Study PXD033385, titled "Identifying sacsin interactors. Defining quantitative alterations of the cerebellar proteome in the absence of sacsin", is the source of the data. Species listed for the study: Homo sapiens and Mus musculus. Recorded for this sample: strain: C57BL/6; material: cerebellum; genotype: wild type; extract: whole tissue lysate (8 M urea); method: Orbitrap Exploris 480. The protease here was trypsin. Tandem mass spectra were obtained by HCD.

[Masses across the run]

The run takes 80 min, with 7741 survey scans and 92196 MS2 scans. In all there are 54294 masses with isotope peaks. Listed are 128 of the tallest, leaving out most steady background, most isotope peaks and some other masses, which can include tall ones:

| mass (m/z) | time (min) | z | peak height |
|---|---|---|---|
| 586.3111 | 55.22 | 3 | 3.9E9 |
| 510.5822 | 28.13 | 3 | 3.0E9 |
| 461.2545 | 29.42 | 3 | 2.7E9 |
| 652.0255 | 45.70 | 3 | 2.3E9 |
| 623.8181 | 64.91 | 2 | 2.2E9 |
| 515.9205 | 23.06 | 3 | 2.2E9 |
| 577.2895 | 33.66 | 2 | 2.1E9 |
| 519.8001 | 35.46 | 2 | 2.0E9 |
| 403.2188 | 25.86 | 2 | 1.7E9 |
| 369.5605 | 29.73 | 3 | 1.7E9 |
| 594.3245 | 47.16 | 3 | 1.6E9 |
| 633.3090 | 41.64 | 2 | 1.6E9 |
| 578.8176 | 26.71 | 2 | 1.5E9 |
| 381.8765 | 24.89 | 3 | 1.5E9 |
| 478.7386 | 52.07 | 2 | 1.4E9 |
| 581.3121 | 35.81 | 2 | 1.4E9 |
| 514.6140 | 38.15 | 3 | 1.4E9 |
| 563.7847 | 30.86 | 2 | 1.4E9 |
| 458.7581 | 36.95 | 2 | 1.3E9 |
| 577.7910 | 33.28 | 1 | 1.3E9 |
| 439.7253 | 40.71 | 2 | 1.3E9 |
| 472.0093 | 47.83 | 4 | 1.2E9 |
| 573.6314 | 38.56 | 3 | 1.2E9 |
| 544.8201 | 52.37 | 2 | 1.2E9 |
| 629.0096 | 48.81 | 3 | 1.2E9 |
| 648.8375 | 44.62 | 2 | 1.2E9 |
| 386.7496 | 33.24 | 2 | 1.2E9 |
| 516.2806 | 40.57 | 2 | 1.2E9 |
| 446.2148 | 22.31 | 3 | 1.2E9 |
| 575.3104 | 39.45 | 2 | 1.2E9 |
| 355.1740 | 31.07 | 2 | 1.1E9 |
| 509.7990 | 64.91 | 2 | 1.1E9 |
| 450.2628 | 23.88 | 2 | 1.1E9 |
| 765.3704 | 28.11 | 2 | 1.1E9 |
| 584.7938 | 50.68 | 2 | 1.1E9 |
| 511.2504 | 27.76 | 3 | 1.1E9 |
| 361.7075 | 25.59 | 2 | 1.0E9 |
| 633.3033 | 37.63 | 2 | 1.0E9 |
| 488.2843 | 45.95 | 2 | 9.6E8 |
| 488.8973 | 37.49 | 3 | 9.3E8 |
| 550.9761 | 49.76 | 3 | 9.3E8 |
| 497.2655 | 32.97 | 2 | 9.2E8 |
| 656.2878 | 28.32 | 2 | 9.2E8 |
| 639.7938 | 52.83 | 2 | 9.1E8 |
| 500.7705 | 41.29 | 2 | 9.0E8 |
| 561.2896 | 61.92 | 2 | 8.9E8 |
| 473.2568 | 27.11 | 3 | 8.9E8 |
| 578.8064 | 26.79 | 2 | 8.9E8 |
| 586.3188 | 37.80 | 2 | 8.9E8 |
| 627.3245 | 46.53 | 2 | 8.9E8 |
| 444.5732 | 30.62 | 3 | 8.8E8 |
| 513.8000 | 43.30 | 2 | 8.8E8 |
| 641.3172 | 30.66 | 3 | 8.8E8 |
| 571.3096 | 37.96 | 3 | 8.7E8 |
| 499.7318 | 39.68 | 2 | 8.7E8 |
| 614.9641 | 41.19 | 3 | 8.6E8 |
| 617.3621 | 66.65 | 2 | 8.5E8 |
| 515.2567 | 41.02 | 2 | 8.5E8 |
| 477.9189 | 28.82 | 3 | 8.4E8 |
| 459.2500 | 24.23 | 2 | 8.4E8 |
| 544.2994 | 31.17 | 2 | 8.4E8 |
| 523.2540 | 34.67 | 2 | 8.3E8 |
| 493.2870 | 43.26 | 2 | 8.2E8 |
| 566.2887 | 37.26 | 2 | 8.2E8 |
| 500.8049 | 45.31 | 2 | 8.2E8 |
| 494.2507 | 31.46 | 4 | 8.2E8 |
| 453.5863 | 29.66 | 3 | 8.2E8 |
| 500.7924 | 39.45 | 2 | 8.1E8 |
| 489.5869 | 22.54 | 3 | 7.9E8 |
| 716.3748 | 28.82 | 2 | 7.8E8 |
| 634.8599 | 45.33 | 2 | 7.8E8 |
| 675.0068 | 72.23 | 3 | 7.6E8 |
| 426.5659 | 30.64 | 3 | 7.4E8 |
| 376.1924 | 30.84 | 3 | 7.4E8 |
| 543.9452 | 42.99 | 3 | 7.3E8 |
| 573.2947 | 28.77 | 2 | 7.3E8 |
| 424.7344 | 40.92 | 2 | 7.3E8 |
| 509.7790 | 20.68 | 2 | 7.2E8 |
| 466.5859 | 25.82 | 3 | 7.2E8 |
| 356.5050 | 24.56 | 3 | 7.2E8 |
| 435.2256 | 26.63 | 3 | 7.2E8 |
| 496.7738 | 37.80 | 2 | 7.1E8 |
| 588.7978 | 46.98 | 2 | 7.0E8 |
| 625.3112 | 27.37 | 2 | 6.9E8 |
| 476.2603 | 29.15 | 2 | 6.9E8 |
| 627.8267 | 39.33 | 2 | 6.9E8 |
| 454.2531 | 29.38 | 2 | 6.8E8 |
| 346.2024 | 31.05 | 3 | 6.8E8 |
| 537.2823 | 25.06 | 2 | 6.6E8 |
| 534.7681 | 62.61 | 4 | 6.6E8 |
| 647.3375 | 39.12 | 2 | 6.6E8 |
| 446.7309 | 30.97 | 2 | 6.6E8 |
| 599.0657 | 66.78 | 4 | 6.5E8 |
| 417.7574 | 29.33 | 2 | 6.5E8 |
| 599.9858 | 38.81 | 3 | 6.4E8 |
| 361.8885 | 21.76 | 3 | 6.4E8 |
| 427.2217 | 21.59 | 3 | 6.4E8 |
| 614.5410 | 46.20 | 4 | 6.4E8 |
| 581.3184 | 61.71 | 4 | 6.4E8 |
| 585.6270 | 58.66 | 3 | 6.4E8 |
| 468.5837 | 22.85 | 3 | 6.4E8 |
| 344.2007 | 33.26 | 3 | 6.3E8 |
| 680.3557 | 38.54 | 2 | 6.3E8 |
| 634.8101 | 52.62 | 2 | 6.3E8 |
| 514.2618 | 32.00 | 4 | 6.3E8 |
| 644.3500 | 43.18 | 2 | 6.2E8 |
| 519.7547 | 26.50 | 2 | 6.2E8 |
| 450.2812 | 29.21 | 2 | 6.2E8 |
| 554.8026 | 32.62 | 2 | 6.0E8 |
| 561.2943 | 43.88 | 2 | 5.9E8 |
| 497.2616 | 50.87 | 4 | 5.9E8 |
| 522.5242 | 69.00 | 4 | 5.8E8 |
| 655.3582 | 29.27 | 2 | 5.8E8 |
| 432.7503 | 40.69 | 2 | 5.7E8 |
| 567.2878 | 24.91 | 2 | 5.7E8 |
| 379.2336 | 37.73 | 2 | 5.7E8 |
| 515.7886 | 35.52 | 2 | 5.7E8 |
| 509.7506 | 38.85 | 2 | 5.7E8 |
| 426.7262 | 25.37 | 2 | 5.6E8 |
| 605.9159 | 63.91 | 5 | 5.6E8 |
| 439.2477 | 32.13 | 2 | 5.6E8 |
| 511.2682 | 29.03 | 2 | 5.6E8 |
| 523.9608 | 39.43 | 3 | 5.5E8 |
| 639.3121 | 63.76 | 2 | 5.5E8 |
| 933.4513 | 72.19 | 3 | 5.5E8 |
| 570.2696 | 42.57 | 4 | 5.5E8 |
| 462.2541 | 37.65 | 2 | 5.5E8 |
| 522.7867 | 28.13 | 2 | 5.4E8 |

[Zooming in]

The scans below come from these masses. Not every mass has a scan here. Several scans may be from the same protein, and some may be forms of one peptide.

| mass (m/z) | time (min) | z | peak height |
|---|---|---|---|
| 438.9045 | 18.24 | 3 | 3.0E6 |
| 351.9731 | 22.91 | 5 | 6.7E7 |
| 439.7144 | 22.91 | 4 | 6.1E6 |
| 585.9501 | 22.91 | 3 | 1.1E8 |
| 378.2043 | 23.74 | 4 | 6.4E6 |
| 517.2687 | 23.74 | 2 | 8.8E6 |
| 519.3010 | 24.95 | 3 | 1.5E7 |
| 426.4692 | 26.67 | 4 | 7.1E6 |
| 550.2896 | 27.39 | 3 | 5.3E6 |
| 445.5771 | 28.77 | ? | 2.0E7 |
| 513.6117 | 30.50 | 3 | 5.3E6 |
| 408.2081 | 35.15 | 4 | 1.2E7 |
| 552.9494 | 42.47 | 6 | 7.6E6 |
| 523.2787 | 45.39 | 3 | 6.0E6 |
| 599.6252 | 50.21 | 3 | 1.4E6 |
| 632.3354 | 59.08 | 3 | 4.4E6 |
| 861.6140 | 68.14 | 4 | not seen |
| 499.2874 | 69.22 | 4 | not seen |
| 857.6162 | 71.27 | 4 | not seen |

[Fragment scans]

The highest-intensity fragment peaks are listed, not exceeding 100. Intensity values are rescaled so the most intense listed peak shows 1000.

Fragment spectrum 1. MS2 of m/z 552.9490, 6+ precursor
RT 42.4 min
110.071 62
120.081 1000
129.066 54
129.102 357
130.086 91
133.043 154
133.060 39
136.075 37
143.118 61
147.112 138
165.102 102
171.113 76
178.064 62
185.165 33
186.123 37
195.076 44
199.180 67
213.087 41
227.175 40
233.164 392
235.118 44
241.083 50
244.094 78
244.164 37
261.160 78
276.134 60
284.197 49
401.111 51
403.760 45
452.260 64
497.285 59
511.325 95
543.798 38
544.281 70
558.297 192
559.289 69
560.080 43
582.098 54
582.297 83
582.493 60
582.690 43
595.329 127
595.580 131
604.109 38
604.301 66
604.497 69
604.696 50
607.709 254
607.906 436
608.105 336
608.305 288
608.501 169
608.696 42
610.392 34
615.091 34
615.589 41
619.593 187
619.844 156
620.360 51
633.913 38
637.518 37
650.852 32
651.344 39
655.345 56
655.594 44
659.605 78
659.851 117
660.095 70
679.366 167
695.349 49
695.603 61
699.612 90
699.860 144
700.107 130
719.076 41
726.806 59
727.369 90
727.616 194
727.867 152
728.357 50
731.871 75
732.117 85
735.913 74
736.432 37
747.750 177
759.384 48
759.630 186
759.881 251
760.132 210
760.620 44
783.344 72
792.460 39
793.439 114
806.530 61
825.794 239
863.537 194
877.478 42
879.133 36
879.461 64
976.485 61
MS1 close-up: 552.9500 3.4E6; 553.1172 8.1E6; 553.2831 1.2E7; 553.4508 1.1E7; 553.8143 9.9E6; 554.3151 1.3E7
Annotated peaks: 120.081 is imm(F); 233.164 is a2; 129.102 is y1-H2O; 825.794 is y22^3; 558.297 is y9^2; 747.750 is y20^3; 679.366 is y12^2; 133.043 is imm(C(cam)); 147.112 is y1; 793.439 is y21^3; 130.086 is y1-NH3; 261.160 is b2; 735.913 is y13^2; 452.260 is y7^2; 879.461 is y23^3 isotope; 110.071 is imm(H); 497.285 is int KPDR; 284.197 is int LIG; 792.460 is y14^2; 879.133 is y23^3; 650.852 is y11^2
Peptide: LFQEC(+57.02)C(+57.02)PHSTDRVVLIGGKPDRVVEC(+57.02)IK
Conf.: 90%
Source protein: Heterogeneous nuclear ribonucleoprotein K (Hnrnpk, P61979)

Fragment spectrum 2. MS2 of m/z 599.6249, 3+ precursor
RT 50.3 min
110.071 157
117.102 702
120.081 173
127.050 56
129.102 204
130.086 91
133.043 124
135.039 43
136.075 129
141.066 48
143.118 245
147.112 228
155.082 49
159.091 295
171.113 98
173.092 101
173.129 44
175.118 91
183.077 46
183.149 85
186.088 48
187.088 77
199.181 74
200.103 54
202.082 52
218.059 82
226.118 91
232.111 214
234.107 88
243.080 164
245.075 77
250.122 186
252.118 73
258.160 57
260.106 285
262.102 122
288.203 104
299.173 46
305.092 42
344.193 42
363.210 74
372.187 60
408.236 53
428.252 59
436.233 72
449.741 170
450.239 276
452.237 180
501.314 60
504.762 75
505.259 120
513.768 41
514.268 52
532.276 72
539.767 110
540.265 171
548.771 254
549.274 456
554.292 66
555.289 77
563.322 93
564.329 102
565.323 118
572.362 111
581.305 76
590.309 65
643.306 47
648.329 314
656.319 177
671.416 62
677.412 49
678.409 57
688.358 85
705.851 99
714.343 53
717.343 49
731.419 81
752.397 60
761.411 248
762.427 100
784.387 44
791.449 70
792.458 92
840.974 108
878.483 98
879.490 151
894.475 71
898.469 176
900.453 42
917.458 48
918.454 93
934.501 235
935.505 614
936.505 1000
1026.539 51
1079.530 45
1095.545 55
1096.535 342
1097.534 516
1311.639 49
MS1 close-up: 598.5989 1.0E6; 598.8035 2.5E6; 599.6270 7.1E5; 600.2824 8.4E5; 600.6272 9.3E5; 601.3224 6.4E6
Annotated peaks: 159.091 is imm(W); 147.112 is y1; 129.102 is y1-H2O; 656.319 is y10^2; 136.075 is imm(Y); 173.092 is a2; 705.851 is y11^2; 130.086 is y1-NH3; 731.419 is y5; 894.475 is y6; 1311.639 is y10; 183.077 is b2-H2O
Peptide: EAWVSNDTYWELRK
Conf.: 90%
Source protein: Oxysterol-binding protein-related protein 6 (Osbpl6, Q8BXR9)

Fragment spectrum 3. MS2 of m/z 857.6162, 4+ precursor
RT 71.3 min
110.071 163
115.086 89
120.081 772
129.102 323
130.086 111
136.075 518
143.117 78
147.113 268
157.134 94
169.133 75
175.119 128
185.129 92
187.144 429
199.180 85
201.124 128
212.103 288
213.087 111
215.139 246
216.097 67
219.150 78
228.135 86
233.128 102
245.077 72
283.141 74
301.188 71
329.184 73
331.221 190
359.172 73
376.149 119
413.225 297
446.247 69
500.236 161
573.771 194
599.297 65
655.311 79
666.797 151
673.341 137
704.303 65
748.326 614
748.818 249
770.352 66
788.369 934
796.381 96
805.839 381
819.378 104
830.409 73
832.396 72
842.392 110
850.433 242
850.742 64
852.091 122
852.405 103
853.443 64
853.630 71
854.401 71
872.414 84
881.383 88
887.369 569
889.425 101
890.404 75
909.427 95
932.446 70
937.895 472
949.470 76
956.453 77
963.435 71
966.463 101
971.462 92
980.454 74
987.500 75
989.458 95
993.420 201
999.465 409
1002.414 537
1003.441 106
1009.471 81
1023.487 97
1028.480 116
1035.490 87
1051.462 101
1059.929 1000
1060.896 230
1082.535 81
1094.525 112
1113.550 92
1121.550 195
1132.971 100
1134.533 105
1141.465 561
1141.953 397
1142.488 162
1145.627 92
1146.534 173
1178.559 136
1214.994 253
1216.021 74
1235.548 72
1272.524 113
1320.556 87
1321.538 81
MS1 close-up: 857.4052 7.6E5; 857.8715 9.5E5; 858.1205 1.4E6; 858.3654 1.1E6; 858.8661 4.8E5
Annotated peaks: 1059.929 is y17^2; 788.369 is b7; 120.081 is imm(F); 748.326 is y12^2; 887.369 is y14^2; 1141.465 is y18^2; 1002.414 is y16^2; 136.075 is imm(Y); 937.895 is y15^2; 999.465 is b9; 805.839 is y13^2; 413.225 is b4; 212.103 is int PN; 1214.994 is y19^2; 993.420 is y16-H2O^2; 573.771 is b10^2; 331.221 is y2; 1146.534 is b10; 500.236 is b9^2; 666.797 is y11^2; 673.341 is b6; 175.119 is y1; 376.149 is int PYD; 213.087 is int DP; 1320.556 is y21^2; 359.172 is int PNF; 245.077 is int DE; 446.247 is y3; 770.352 is b7-H2O; 704.303 is b12-NH3^2
Peptide: GRAQPYDPNFYDETYDYGGFTMMFDDRR
Conf.: 99%
Source protein: Heterogeneous nuclear ribonucleoprotein K (Hnrnpk, P61979)

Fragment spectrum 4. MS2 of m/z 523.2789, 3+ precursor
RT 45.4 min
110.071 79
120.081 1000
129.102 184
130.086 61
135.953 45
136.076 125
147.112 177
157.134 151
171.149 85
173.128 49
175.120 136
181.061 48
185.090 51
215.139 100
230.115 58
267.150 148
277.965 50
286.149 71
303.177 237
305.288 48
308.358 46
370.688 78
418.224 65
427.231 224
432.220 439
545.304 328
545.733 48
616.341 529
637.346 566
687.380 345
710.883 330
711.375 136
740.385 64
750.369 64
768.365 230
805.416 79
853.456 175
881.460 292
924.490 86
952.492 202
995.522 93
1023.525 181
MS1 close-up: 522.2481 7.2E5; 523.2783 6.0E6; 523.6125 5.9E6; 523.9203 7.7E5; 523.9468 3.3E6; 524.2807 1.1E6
Annotated peaks: 120.081 is imm(F); 637.346 is y11^2; 616.341 is y5; 432.220 is y3; 687.380 is y6; 710.883 is y12^2; 545.304 is y4; 881.460 is b7; 303.177 is y2; 768.365 is b6; 952.492 is b8; 1023.525 is b9; 853.456 is a7; 267.150 is a2; 175.120 is y1; 924.490 is a8; 286.149 is y2-NH3; 750.369 is b6-H2O
Peptide: FFTRESLAAIEQR
Conf.: 99%
Source protein: Sodium channel protein type 2 subunit alpha (Scn2a, B1AWN6)

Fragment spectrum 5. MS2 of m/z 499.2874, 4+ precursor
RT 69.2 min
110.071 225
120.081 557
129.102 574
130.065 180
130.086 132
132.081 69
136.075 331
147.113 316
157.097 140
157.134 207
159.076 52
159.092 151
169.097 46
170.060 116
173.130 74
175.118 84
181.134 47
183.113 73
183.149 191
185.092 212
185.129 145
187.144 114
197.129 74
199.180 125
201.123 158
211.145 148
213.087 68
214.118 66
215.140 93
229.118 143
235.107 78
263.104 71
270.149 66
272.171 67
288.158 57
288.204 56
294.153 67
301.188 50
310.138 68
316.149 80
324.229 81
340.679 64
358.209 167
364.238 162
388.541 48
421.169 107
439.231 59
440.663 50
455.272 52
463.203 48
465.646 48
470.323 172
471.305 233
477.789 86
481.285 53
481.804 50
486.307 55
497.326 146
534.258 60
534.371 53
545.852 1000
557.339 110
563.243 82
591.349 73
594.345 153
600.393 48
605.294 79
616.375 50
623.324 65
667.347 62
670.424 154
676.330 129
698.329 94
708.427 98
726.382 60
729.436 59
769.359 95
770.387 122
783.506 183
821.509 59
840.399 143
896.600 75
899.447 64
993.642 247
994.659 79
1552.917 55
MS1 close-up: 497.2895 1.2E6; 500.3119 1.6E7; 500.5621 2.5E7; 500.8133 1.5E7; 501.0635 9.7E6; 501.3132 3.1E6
Annotated peaks: 545.852 is y10^2; 129.102 is y1-H2O; 120.081 is imm(F); 147.113 is y1; 993.642 is y9; 783.506 is y7; 358.209 is y3; 364.238 is y10^3; 201.123 is b2; 670.424 is y6; 497.326 is y9^2; 130.086 is y1-NH3; 676.330 is b7; 557.339 is y5; 421.169 is int SDFA; 324.229 is int PLL; 316.149 is b3; 605.294 is b6; 896.600 is y8; 173.130 is a2; 183.113 is b2-H2O; 310.138 is int DPP; 214.118 is int AAA; 534.258 is b5; 288.158 is a3; 486.307 is y4
Peptide: LSDFAAALDPPLLIAKPNK
Conf.: 99%
Source protein: Sodium channel protein type 2 subunit alpha (Scn2a, B1AWN6) (or a close relative)

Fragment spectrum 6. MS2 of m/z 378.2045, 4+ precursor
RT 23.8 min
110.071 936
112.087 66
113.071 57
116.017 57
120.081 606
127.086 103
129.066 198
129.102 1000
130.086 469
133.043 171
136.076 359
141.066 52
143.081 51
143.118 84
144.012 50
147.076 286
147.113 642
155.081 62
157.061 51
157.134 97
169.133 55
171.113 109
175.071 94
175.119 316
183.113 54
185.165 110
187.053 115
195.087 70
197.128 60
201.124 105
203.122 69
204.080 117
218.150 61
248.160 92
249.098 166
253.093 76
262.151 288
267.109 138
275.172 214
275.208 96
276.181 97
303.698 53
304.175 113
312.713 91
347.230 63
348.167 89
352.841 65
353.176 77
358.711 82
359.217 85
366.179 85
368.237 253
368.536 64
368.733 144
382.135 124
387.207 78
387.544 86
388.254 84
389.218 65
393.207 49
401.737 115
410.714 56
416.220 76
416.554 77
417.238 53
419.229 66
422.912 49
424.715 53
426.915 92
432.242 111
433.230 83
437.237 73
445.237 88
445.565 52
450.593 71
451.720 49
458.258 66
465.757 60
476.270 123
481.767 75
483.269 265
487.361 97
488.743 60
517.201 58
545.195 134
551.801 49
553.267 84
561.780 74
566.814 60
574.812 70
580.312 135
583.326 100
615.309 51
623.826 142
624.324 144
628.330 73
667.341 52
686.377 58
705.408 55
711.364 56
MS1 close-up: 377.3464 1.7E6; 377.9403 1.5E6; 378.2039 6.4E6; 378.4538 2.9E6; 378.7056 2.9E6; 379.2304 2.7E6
Annotated peaks: 129.102 is y1-H2O; 110.071 is imm(H); 147.113 is y1; 130.086 is y1-NH3; 275.172 is y3; 133.043 is a1; 204.080 is a2; 201.124 is y2-NH3; 583.326 is y10^2; 426.915 is y11^3; 388.254 is y4; 553.267 is b9-NH3^2; 433.230 is b7^2; 561.780 is b9^2; 628.330 is y6-NH3; 450.593 is y12^3; 574.812 is y10-NH3^2; 112.087 is imm(R-NH3); 389.218 is y10^3; 218.150 is y2; 488.743 is b8-NH3^2; 711.364 is b6-NH3; 424.715 is b7-NH3^2; 615.309 is b5
Peptide: C(+57.02)AINRLHQELGAK
Conf.: 99%
Source protein: Glycogen debranching enzyme (Agl, F8VPN4)

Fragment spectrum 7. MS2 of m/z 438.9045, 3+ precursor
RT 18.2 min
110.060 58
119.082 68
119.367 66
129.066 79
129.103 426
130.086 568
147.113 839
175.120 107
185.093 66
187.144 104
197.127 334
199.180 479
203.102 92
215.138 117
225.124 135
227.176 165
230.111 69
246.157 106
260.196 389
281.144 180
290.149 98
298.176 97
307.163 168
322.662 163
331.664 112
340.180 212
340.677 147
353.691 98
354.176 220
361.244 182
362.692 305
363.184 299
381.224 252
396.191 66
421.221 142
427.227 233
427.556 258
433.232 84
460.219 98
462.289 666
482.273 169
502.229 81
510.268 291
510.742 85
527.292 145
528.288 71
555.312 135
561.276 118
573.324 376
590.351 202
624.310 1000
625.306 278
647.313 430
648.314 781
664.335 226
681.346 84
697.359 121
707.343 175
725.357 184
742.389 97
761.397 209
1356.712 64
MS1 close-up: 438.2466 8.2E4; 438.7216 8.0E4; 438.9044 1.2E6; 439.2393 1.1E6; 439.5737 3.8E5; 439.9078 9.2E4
Annotated peaks: 624.310 is b5; 147.113 is y1; 462.289 is y4; 130.086 is y1-NH3; 129.103 is y1-H2O; 260.196 is y2; 573.324 is y5-NH3; 197.127 is a2; 363.184 is b6^2; 510.268 is b4; 381.224 is b3; 354.176 is b6-H2O^2; 590.351 is y5; 725.357 is b6; 361.244 is y3; 707.343 is b6-H2O; 482.273 is a4; 225.124 is b2; 697.359 is a6; 215.138 is int TI; 187.144 is int TI-CO; 203.102 is int TT; 433.232 is parent-NH3^3; 230.111 is int TQ; 185.093 is int TT-H2O
Peptide: (-18.01)-ELRENTQTTIK
Conf.: 70%
Source protein: Heterogeneous nuclear ribonucleoprotein K (Hnrnpk, P61979), if the peptide is right

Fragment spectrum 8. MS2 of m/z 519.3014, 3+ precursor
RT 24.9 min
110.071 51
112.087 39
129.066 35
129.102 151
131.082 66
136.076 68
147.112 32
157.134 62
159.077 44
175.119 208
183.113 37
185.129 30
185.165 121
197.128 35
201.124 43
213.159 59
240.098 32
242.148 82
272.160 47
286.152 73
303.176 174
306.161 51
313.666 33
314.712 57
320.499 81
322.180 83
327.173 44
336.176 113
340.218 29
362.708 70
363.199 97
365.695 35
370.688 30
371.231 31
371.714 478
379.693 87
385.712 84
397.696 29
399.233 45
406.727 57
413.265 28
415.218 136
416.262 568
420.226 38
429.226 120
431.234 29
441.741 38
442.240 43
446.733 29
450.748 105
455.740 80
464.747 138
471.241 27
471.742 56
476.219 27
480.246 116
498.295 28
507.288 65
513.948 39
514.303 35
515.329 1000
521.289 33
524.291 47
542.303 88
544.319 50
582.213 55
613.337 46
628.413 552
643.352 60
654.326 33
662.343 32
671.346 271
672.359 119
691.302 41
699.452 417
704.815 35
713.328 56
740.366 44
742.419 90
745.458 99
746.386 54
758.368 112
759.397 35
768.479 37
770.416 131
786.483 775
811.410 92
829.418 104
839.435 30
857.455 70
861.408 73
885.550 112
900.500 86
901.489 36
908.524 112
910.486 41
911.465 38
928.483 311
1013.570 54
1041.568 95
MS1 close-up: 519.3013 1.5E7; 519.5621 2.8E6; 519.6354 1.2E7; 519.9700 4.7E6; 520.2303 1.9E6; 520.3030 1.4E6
Annotated peaks: 515.329 is y4; 786.483 is y7; 416.262 is y3; 628.413 is y5; 699.452 is y6; 928.483 is b8; 671.346 is b5; 175.119 is y1; 303.176 is y2; 464.747 is b8^2; 770.416 is b6; 185.165 is int IV-CO; 429.226 is b7^2; 336.176 is b5^2; 885.550 is y8; 1041.568 is b9; 742.419 is a6; 542.303 is b4; 385.712 is b6^2; 242.148 is int IQ; 455.740 is b8-H2O^2; 286.152 is y2-NH3; 857.455 is b7; 131.082 is int SA-CO; 157.134 is int AI-CO; 643.352 is a5; 213.159 is int IV; 314.712 is y5^2; 1013.570 is a9; 524.291 is b4-H2O; 272.160 is int SAI; 399.233 is y3-NH3; 159.077 is int SA; 327.173 is b5-H2O^2; 112.087 is imm(R-NH3); 911.465 is b8-NH3; 420.226 is b7-H2O^2; 768.479 is y7-H2O; 654.326 is b5-NH3; 521.289 is b9^2; 371.231 is int VSAI; 185.129 is int AI; 839.435 is b7-H2O; 413.265 is b3
Peptide: RKQEEVSAIVIQR
Conf.: 99%
Source protein: Sodium channel protein type 2 subunit alpha (Scn2a, B1AWN6)

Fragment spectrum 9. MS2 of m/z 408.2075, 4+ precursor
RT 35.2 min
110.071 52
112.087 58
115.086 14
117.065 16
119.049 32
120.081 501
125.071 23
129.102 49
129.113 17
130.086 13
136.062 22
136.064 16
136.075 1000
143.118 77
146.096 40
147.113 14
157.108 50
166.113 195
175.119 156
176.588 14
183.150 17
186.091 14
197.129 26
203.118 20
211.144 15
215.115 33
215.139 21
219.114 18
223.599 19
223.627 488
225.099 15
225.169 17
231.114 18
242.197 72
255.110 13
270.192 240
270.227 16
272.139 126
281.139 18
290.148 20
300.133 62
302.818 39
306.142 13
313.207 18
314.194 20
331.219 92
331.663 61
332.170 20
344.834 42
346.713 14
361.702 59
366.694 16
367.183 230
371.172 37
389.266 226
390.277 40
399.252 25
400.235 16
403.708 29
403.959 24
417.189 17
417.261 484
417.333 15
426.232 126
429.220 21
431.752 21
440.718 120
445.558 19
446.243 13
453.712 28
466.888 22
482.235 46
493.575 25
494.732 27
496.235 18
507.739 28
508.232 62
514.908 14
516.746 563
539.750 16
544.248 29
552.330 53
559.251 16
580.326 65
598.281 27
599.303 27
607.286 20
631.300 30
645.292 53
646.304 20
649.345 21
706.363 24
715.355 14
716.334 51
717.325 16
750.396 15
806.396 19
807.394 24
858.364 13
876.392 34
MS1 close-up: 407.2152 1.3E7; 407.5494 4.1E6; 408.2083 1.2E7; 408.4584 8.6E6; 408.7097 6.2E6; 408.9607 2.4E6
Annotated peaks: 136.075 is imm(Y); 516.746 is y9-H2O^2; 120.081 is imm(F); 223.627 is y3^2; 417.261 is b3; 270.192 is b2; 367.183 is y6^2; 389.266 is a3; 166.113 is y2^2; 175.119 is y1; 440.718 is y7^2; 331.219 is y2; 242.197 is a2; 580.326 is b4; 331.663 is y5^2; 112.087 is imm(R-NH3); 552.330 is a4; 645.292 is y5-NH3; 716.334 is y6-NH3; 157.108 is y1-H2O; 482.235 is y8^2; 215.115 is y3-NH3^2; 403.708 is parent-H2O^4; 544.248 is y4-NH3; 598.281 is y10-H2O^2; 399.252 is b3-H2O; 403.959 is parent-H2O^4 isotope; 649.345 is b5-H2O; 429.220 is y3-NH3; 314.194 is y2-NH3; 203.118 is int T(-18.01)F-CO; 607.286 is y10^2; 313.207 is y2-H2O; 219.114 is int FA; 281.139 is y4^2; 231.114 is int T(-18.01)F; 129.113 is a1; 400.235 is b3-NH3; 366.694 is b6-H2O^2; 750.396 is b6; 446.243 is y3
Peptide: RLFYST(-18.01)FATDDRR
Conf.: 85%
Source protein: Enoyl-CoA hydratase, mitochondrial (Echs1, Q8BH95)

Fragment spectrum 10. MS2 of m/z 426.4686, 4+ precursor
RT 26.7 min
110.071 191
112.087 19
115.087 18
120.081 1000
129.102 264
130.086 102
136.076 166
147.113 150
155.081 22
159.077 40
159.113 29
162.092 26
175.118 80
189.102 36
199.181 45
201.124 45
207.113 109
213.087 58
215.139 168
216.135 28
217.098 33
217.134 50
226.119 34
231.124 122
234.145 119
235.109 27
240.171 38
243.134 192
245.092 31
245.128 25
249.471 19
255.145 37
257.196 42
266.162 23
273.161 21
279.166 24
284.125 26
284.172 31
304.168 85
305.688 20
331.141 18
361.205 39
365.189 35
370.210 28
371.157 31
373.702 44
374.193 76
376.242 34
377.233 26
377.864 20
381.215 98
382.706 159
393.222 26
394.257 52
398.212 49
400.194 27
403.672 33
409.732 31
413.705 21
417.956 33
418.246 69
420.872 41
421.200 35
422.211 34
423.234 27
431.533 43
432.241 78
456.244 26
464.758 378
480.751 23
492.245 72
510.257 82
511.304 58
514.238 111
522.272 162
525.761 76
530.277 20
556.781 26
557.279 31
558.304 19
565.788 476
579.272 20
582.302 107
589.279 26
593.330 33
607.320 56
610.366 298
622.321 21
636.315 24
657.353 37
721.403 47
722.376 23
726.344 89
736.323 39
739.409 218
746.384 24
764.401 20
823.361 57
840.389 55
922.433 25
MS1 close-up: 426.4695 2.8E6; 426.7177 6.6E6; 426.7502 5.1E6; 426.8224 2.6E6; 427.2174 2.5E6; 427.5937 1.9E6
Annotated peaks: 120.081 is imm(F); 129.102 is b2^2; 110.071 is imm(H); 382.706 is b7^2; 147.113 is y1; 234.145 is y2; 130.086 is y1-NH3; 381.215 is y3; 726.344 is y6; 510.257 is y4; 432.241 is b8^2; 374.193 is b7-NH3^2; 492.245 is y4-H2O; 823.361 is y7-NH3; 840.389 is y7; 394.257 is b3; 373.702 is b7-H2O^2; 257.196 is b2; 240.171 is b2-NH3; 376.242 is b3-H2O; 422.211 is parent-NH3^4; 371.157 is int PDAS; 216.135 is y2-H2O; 423.234 is b8-H2O^2; 377.233 is b3-NH3; 284.125 is int PDA; 922.433 is y8-NH3; 746.384 is b7-H2O; 480.751 is b9-NH3^2; 764.401 is b7; 579.272 is y5; 331.141 is int NFS(-18.01)
Peptide: KKHPDASVNFS(-18.01)EFSK
Conf.: 85%
Lower-ranked matches: KKHPDASVNFSE(-18.01)FSK (5%)
Source protein: High mobility group protein B1 (Hmgb1, P63158)

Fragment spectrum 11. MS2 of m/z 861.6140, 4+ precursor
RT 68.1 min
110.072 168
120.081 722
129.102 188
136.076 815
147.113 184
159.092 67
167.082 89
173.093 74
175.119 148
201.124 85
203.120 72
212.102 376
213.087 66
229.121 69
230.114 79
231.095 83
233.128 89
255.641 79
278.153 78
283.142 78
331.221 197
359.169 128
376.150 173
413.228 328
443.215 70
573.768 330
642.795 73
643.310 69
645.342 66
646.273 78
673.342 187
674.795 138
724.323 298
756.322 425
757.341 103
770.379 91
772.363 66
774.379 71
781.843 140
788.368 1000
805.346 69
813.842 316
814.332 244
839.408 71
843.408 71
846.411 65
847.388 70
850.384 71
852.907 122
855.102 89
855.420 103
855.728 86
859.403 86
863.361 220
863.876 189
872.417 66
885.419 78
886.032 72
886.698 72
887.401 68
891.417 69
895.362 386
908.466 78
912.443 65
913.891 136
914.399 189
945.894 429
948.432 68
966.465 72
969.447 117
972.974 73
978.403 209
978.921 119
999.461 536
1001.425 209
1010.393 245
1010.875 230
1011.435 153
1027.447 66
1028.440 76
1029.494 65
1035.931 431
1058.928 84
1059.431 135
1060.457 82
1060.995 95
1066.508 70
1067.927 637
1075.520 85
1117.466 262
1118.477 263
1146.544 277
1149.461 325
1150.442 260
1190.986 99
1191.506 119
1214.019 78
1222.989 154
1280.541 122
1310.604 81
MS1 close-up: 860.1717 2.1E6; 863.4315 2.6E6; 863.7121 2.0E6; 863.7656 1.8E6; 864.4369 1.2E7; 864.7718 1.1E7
Annotated peaks: 788.368 is b7; 136.076 is imm(Y); 120.081 is imm(F); 1067.927 is y17^2; 999.461 is b9; 1035.931 is y17-CH4SO^2; 945.894 is y15^2; 756.322 is y12^2; 895.362 is y14^2; 212.102 is int PN; 573.768 is b10^2; 413.228 is b4; 1149.461 is y18^2; 813.842 is y13^2; 724.323 is y12-CH4SO^2; 1146.544 is b10; 1117.466 is y18-CH4SO^2; 1001.425 is y16-H2O^2; 331.221 is y2; 914.399 is y15-CH4SO^2 isotope; 673.342 is b6; 376.150 is int PYD; 1222.989 is y19^2; 175.119 is y1; 781.843 is y13-CH4SO^2; 674.795 is y11^2; 913.891 is y15-CH4SO^2; 1059.431 is y17-NH3^2; 359.169 is int PNF; 1058.928 is y17-H2O^2; 255.641 is b5^2; 646.273 is y10^2; 885.419 is b8; 642.795 is y11-CH4SO^2; 886.032 is y21^3; 443.215 is b8^2; 213.087 is int DP; 645.342 is a6
Peptide: GRAQPYDPNFYDETYDYGGFTM(+15.99)MFDDRR
Conf.: 50%
Lower-ranked matches: GRAQPYDPNFYDETYDYGGFTMM(+15.99)FDDRR (50%)
Source protein: Heterogeneous nuclear ribonucleoprotein K (Hnrnpk, P61979)

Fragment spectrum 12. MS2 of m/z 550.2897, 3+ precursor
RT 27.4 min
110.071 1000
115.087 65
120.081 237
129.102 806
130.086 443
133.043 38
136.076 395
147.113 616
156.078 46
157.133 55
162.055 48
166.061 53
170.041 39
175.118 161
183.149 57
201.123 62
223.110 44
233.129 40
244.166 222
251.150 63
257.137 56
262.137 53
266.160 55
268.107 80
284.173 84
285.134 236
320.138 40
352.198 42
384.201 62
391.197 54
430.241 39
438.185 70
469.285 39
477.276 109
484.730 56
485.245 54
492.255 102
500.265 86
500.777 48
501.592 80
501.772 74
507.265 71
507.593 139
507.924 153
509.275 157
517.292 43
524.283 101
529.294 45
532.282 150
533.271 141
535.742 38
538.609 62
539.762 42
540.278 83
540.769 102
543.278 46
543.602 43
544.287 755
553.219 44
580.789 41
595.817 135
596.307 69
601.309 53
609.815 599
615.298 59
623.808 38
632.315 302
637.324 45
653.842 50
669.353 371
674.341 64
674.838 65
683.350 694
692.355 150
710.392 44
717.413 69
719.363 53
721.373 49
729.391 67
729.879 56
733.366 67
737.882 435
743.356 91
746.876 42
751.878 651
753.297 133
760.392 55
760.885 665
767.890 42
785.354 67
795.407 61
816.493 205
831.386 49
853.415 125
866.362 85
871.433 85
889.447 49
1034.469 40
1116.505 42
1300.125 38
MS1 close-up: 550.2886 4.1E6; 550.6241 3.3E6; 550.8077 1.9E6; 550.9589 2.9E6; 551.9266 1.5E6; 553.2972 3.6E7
Annotated peaks: 110.071 is imm(H); 129.102 is y1-H2O; 544.287 is parent-H2O^3; 683.350 is b11^2; 751.878 is b12^2; 147.113 is y1; 609.815 is b10^2; 130.086 is y1-NH3; 737.882 is y12-H2O^2; 632.315 is b5; 120.081 is imm(F); 285.134 is int FH; 509.275 is y8^2; 743.356 is b12-NH3^2; 500.265 is b4-NH3; 284.173 is y2; 501.772 is b8^2; 733.366 is b6; 674.838 is b11-NH3^2; 674.341 is b11-H2O^2; 615.298 is b5-NH3; 257.137 is int FH-CO; 266.160 is y2-H2O; 601.309 is b10-NH3^2; 517.292 is b4; 746.876 is y12^2; 623.808 is y10^2
Peptide: RFVNDTLRSEFHK
Conf.: 99%
Source protein: Spliceosome-associated protein CWC15 homolog (Cwc15, Q9JHS9)

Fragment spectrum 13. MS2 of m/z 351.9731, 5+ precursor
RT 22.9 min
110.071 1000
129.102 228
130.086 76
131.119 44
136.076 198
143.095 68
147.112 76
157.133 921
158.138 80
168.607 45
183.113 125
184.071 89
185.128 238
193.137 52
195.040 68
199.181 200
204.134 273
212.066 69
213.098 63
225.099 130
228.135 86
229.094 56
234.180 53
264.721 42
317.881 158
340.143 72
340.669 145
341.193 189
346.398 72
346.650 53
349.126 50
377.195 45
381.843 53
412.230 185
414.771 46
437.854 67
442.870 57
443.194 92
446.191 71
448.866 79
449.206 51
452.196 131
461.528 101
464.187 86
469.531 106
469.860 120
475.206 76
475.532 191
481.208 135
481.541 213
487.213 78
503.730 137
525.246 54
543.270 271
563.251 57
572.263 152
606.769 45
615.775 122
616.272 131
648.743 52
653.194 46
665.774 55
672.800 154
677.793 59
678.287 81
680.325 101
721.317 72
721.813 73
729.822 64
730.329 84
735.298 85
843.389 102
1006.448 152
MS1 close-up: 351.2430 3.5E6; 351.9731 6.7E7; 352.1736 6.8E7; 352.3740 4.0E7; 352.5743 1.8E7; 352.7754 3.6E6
Annotated peaks: 110.071 is imm(H); 157.133 is a2; 204.134 is y2; 543.270 is y5; 185.128 is b2; 129.102 is y1-H2O; 136.076 is imm(Y); 341.193 is y3; 412.230 is y4; 672.800 is b11^2; 1006.448 is y8; 572.263 is y9^2; 340.669 is y6^2; 503.730 is y8^2; 616.272 is y10^2 isotope; 225.099 is int SH; 615.775 is y10^2; 843.389 is y7; 680.325 is y6; 228.135 is int LN; 730.329 is y12^2 isotope; 158.138 is a2 isotope; 448.866 is y11^3; 147.112 is y1; 130.086 is y1-NH3; 721.813 is y12-NH3^2 isotope; 340.143 is int HMA; 721.317 is y12-NH3^2; 729.822 is y12^2; 229.094 is int NN; 381.843 is y9^3; 606.769 is y10-H2O^2
Peptide: ALLNNSHYYHMAHGK
Conf.: 99%
Source protein: Dihydrolipoyl dehydrogenase, mitochondrial (Dld, O08749)

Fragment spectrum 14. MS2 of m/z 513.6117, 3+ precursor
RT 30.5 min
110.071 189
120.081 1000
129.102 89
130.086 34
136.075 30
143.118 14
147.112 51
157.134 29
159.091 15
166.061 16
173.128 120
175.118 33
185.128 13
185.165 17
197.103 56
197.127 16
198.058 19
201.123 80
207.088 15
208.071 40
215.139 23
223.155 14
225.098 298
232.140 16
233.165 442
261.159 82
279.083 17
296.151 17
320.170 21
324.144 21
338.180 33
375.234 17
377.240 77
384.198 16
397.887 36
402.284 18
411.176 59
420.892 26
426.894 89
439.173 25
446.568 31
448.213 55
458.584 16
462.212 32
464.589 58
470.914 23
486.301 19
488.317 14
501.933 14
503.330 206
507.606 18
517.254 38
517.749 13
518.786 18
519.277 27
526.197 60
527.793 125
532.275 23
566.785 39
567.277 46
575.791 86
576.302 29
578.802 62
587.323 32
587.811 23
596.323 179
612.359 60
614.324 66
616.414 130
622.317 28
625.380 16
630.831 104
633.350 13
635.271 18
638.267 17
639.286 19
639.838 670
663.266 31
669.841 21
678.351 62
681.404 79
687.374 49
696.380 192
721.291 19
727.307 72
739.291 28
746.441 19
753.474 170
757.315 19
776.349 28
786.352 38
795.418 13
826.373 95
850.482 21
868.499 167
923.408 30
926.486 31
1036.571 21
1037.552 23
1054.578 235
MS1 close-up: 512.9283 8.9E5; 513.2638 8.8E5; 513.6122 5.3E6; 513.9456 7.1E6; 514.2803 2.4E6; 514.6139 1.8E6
Annotated peaks: 120.081 is imm(F); 639.838 is y10^2; 233.165 is a2; 225.098 is int SH; 1054.578 is y8; 503.330 is y4; 696.380 is y11^2; 110.071 is imm(H); 596.323 is y9^2; 753.474 is y6; 868.499 is y7; 616.414 is y5; 527.793 is y8^2; 173.128 is int LS-CO; 630.831 is y10-H2O^2; 426.894 is y10^3; 129.102 is y1-H2O; 261.159 is b2; 201.123 is int LS; 377.240 is y6^2; 411.176 is int SHW; 464.589 is y11^3; 197.103 is int SH-CO; 147.112 is y1; 687.374 is y11-H2O^2; 786.352 is b6; 397.887 is y9^3; 130.086 is y1-NH3; 338.180 is int LSH; 462.212 is b7^2; 923.408 is b7; 519.277 is y8-NH3^2; 439.173 is int HWD; 587.811 is y9-NH3^2; 215.139 is int IT; 1037.552 is y8-NH3; 324.144 is int HW; 850.482 is y7-H2O; 1036.571 is y8-H2O; 320.170 is int LSH-H2O; 486.301 is y4-NH3; 518.786 is y8-H2O^2; 402.284 is y3; 507.606 is parent-H2O^3; 296.151 is int HW-CO; 197.127 is int IT-H2O; 207.088 is int SH-H2O; 159.091 is imm(W)
Peptide: FLSHWDHITRVK
Conf.: 99%
Source protein: Enoyl-CoA hydratase, mitochondrial (Echs1, Q8BH95)

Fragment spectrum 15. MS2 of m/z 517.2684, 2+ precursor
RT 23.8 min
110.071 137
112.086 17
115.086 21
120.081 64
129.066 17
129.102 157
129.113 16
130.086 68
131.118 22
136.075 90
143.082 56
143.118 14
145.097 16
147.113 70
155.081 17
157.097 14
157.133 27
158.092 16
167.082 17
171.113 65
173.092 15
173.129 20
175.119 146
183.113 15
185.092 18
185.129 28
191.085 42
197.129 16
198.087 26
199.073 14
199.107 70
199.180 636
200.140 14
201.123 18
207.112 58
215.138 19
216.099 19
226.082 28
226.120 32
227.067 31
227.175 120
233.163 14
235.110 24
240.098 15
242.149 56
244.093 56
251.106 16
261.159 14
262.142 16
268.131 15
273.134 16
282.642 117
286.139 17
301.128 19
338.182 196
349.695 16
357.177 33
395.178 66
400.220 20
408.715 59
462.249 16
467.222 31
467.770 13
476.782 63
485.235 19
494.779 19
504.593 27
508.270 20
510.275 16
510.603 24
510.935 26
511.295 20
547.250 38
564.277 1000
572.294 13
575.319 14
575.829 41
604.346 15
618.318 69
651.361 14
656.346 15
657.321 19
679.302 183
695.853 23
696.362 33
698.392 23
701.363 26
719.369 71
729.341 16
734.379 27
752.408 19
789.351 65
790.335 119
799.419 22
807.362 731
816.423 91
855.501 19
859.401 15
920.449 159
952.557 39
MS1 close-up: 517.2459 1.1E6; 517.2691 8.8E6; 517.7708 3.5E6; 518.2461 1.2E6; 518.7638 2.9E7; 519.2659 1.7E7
Annotated peaks: 564.277 is y4; 807.362 is y6; 199.180 is a2; 338.182 is y2; 679.302 is y5; 920.449 is y7; 175.119 is y1; 227.175 is b2; 790.335 is y6-NH3; 282.642 is y4^2; 136.075 is imm(Y); 395.178 is y6-H2O^2; 789.351 is y6-H2O; 242.149 is int IQ; 244.093 is int QD; 547.250 is y4-NH3; 357.177 is int IQD; 467.222 is y3; 216.099 is int QD-CO; 112.086 is imm(R-NH3); 158.092 is y1-NH3; 129.113 is imm(R)
Peptide: IIQDPEYR
Conf.: 99%
Source protein: Glycogen debranching enzyme (Agl, F8VPN4)

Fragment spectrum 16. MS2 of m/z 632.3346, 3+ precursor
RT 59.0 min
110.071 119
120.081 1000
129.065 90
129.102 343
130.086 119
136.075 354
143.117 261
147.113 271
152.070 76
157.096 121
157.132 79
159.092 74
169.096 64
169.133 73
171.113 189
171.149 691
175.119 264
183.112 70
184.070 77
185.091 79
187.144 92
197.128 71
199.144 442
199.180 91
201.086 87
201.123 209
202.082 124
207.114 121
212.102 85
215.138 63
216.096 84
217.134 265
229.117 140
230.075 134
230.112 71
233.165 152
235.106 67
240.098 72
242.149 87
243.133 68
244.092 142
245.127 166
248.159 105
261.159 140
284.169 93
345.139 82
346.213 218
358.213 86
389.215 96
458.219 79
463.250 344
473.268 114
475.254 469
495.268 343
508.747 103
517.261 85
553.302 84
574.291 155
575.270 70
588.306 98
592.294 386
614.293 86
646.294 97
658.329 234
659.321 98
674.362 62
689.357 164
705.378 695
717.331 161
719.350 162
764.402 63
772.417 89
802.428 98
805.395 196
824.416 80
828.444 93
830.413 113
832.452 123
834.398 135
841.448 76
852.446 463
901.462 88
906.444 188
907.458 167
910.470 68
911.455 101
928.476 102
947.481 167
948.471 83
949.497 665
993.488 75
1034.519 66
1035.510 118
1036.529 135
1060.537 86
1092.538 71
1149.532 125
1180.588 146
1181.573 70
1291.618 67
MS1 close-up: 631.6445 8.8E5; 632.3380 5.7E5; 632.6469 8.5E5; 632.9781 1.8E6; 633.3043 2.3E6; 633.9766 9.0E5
Annotated peaks: 120.081 is imm(F); 705.378 is y6; 171.149 is a2; 949.497 is y8; 475.254 is y8^2; 852.446 is y7; 199.144 is b2; 592.294 is y5; 463.250 is y4; 129.102 is y1-H2O; 147.113 is y1; 217.134 is int PF-CO; 346.213 is b3; 245.127 is int PF; 233.165 is int FL-CO; 1180.588 is y11; 261.159 is int FL; 1036.529 is y9; 157.096 is int SP-CO; 130.086 is y1-NH3; 248.159 is y2; 389.215 is int FLQ; 242.149 is int LQ; 358.213 is int PFL; 212.102 is int QT-H2O; 216.096 is int SQ; 345.139 is int ESQ; 185.091 is int SP; 841.448 is b8-H2O; 230.112 is int QT; 575.270 is y5-NH3; 243.133 is int LE; 1291.618 is y12-NH3; 215.138 is int LE-CO
Peptide: VVFLQQGSSPFLESQTK
Conf.: 99%
Source protein: Erythrocyte membrane protein band 4.1 like 3 (Epb41l3, A0A286YCT6)

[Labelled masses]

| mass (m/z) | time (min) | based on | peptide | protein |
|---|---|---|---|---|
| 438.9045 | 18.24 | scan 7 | (-18.01)-ELRENTQTTIK (uncertain) | Hnrnpk, if the peptide is right |
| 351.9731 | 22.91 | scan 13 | ALLNNSHYYHMAHGK | Dld |
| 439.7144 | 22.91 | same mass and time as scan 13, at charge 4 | ALLNNSHYYHMAHGK | Dld |
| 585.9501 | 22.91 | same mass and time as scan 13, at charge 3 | ALLNNSHYYHMAHGK | Dld |
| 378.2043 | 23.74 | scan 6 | C(+57.02)AINRLHQELGAK | Agl |
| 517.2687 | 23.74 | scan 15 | IIQDPEYR | Agl |
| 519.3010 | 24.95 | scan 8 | RKQEEVSAIVIQR | Scn2a |
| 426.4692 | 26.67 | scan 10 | KKHPDASVNFS(-18.01)EFSK (site uncertain) | Hmgb1 |
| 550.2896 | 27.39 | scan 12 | RFVNDTLRSEFHK | Cwc15 |
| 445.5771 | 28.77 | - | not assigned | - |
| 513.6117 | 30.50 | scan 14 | FLSHWDHITRVK | Echs1 |
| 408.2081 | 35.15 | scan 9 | RLFYST(-18.01)FATDDRR | Echs1 |
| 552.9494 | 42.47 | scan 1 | LFQEC(+57.02)C(+57.02)PHSTDRVVLIGGKPDRVVEC(+57.02)IK | Hnrnpk |
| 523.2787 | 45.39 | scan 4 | FFTRESLAAIEQR | Scn2a |
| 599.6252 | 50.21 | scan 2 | EAWVSNDTYWELRK | Osbpl6 |
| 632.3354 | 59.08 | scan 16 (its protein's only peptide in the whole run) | VVFLQQGSSPFLESQTK | Epb41l3 (rests on one peptide) |
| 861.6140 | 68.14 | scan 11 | GRAQPYDPNFYDETYDYGGFTM(+15.99)MFDDRR (site uncertain) | Hnrnpk |
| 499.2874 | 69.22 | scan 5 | LSDFAAALDPPLLIAKPNK | Scn2a (or a close relative) |
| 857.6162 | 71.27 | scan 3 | GRAQPYDPNFYDETYDYGGFTMMFDDRR | Hnrnpk |

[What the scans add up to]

- Scans 1, 3 and 11: 2 peptides of Heterogeneous nuclear ribonucleoprotein K (Hnrnpk, P61979). These scans cover residues 180-207 and 220-247 of its 463 residues. Scan 7 may belong here too.
- Scans 4, 5 and 8: 3 peptides of Sodium channel protein type 2 subunit alpha (Scn2a, B1AWN6). These scans cover residues 16-28, 1819-1837 and 1903-1915 of its 2006 residues. 1 of the peptides could also come from a close relative.
- Scans 6 and 15: 2 peptides of Glycogen debranching enzyme (Agl, F8VPN4). These scans cover residues 335-342 and 703-715 of its 1532 residues.
- Scans 9 and 14: 2 peptides of Enoyl-CoA hydratase, mitochondrial (Echs1, Q8BH95). These scans cover residues 116-127 and 261-273 of its 290 residues.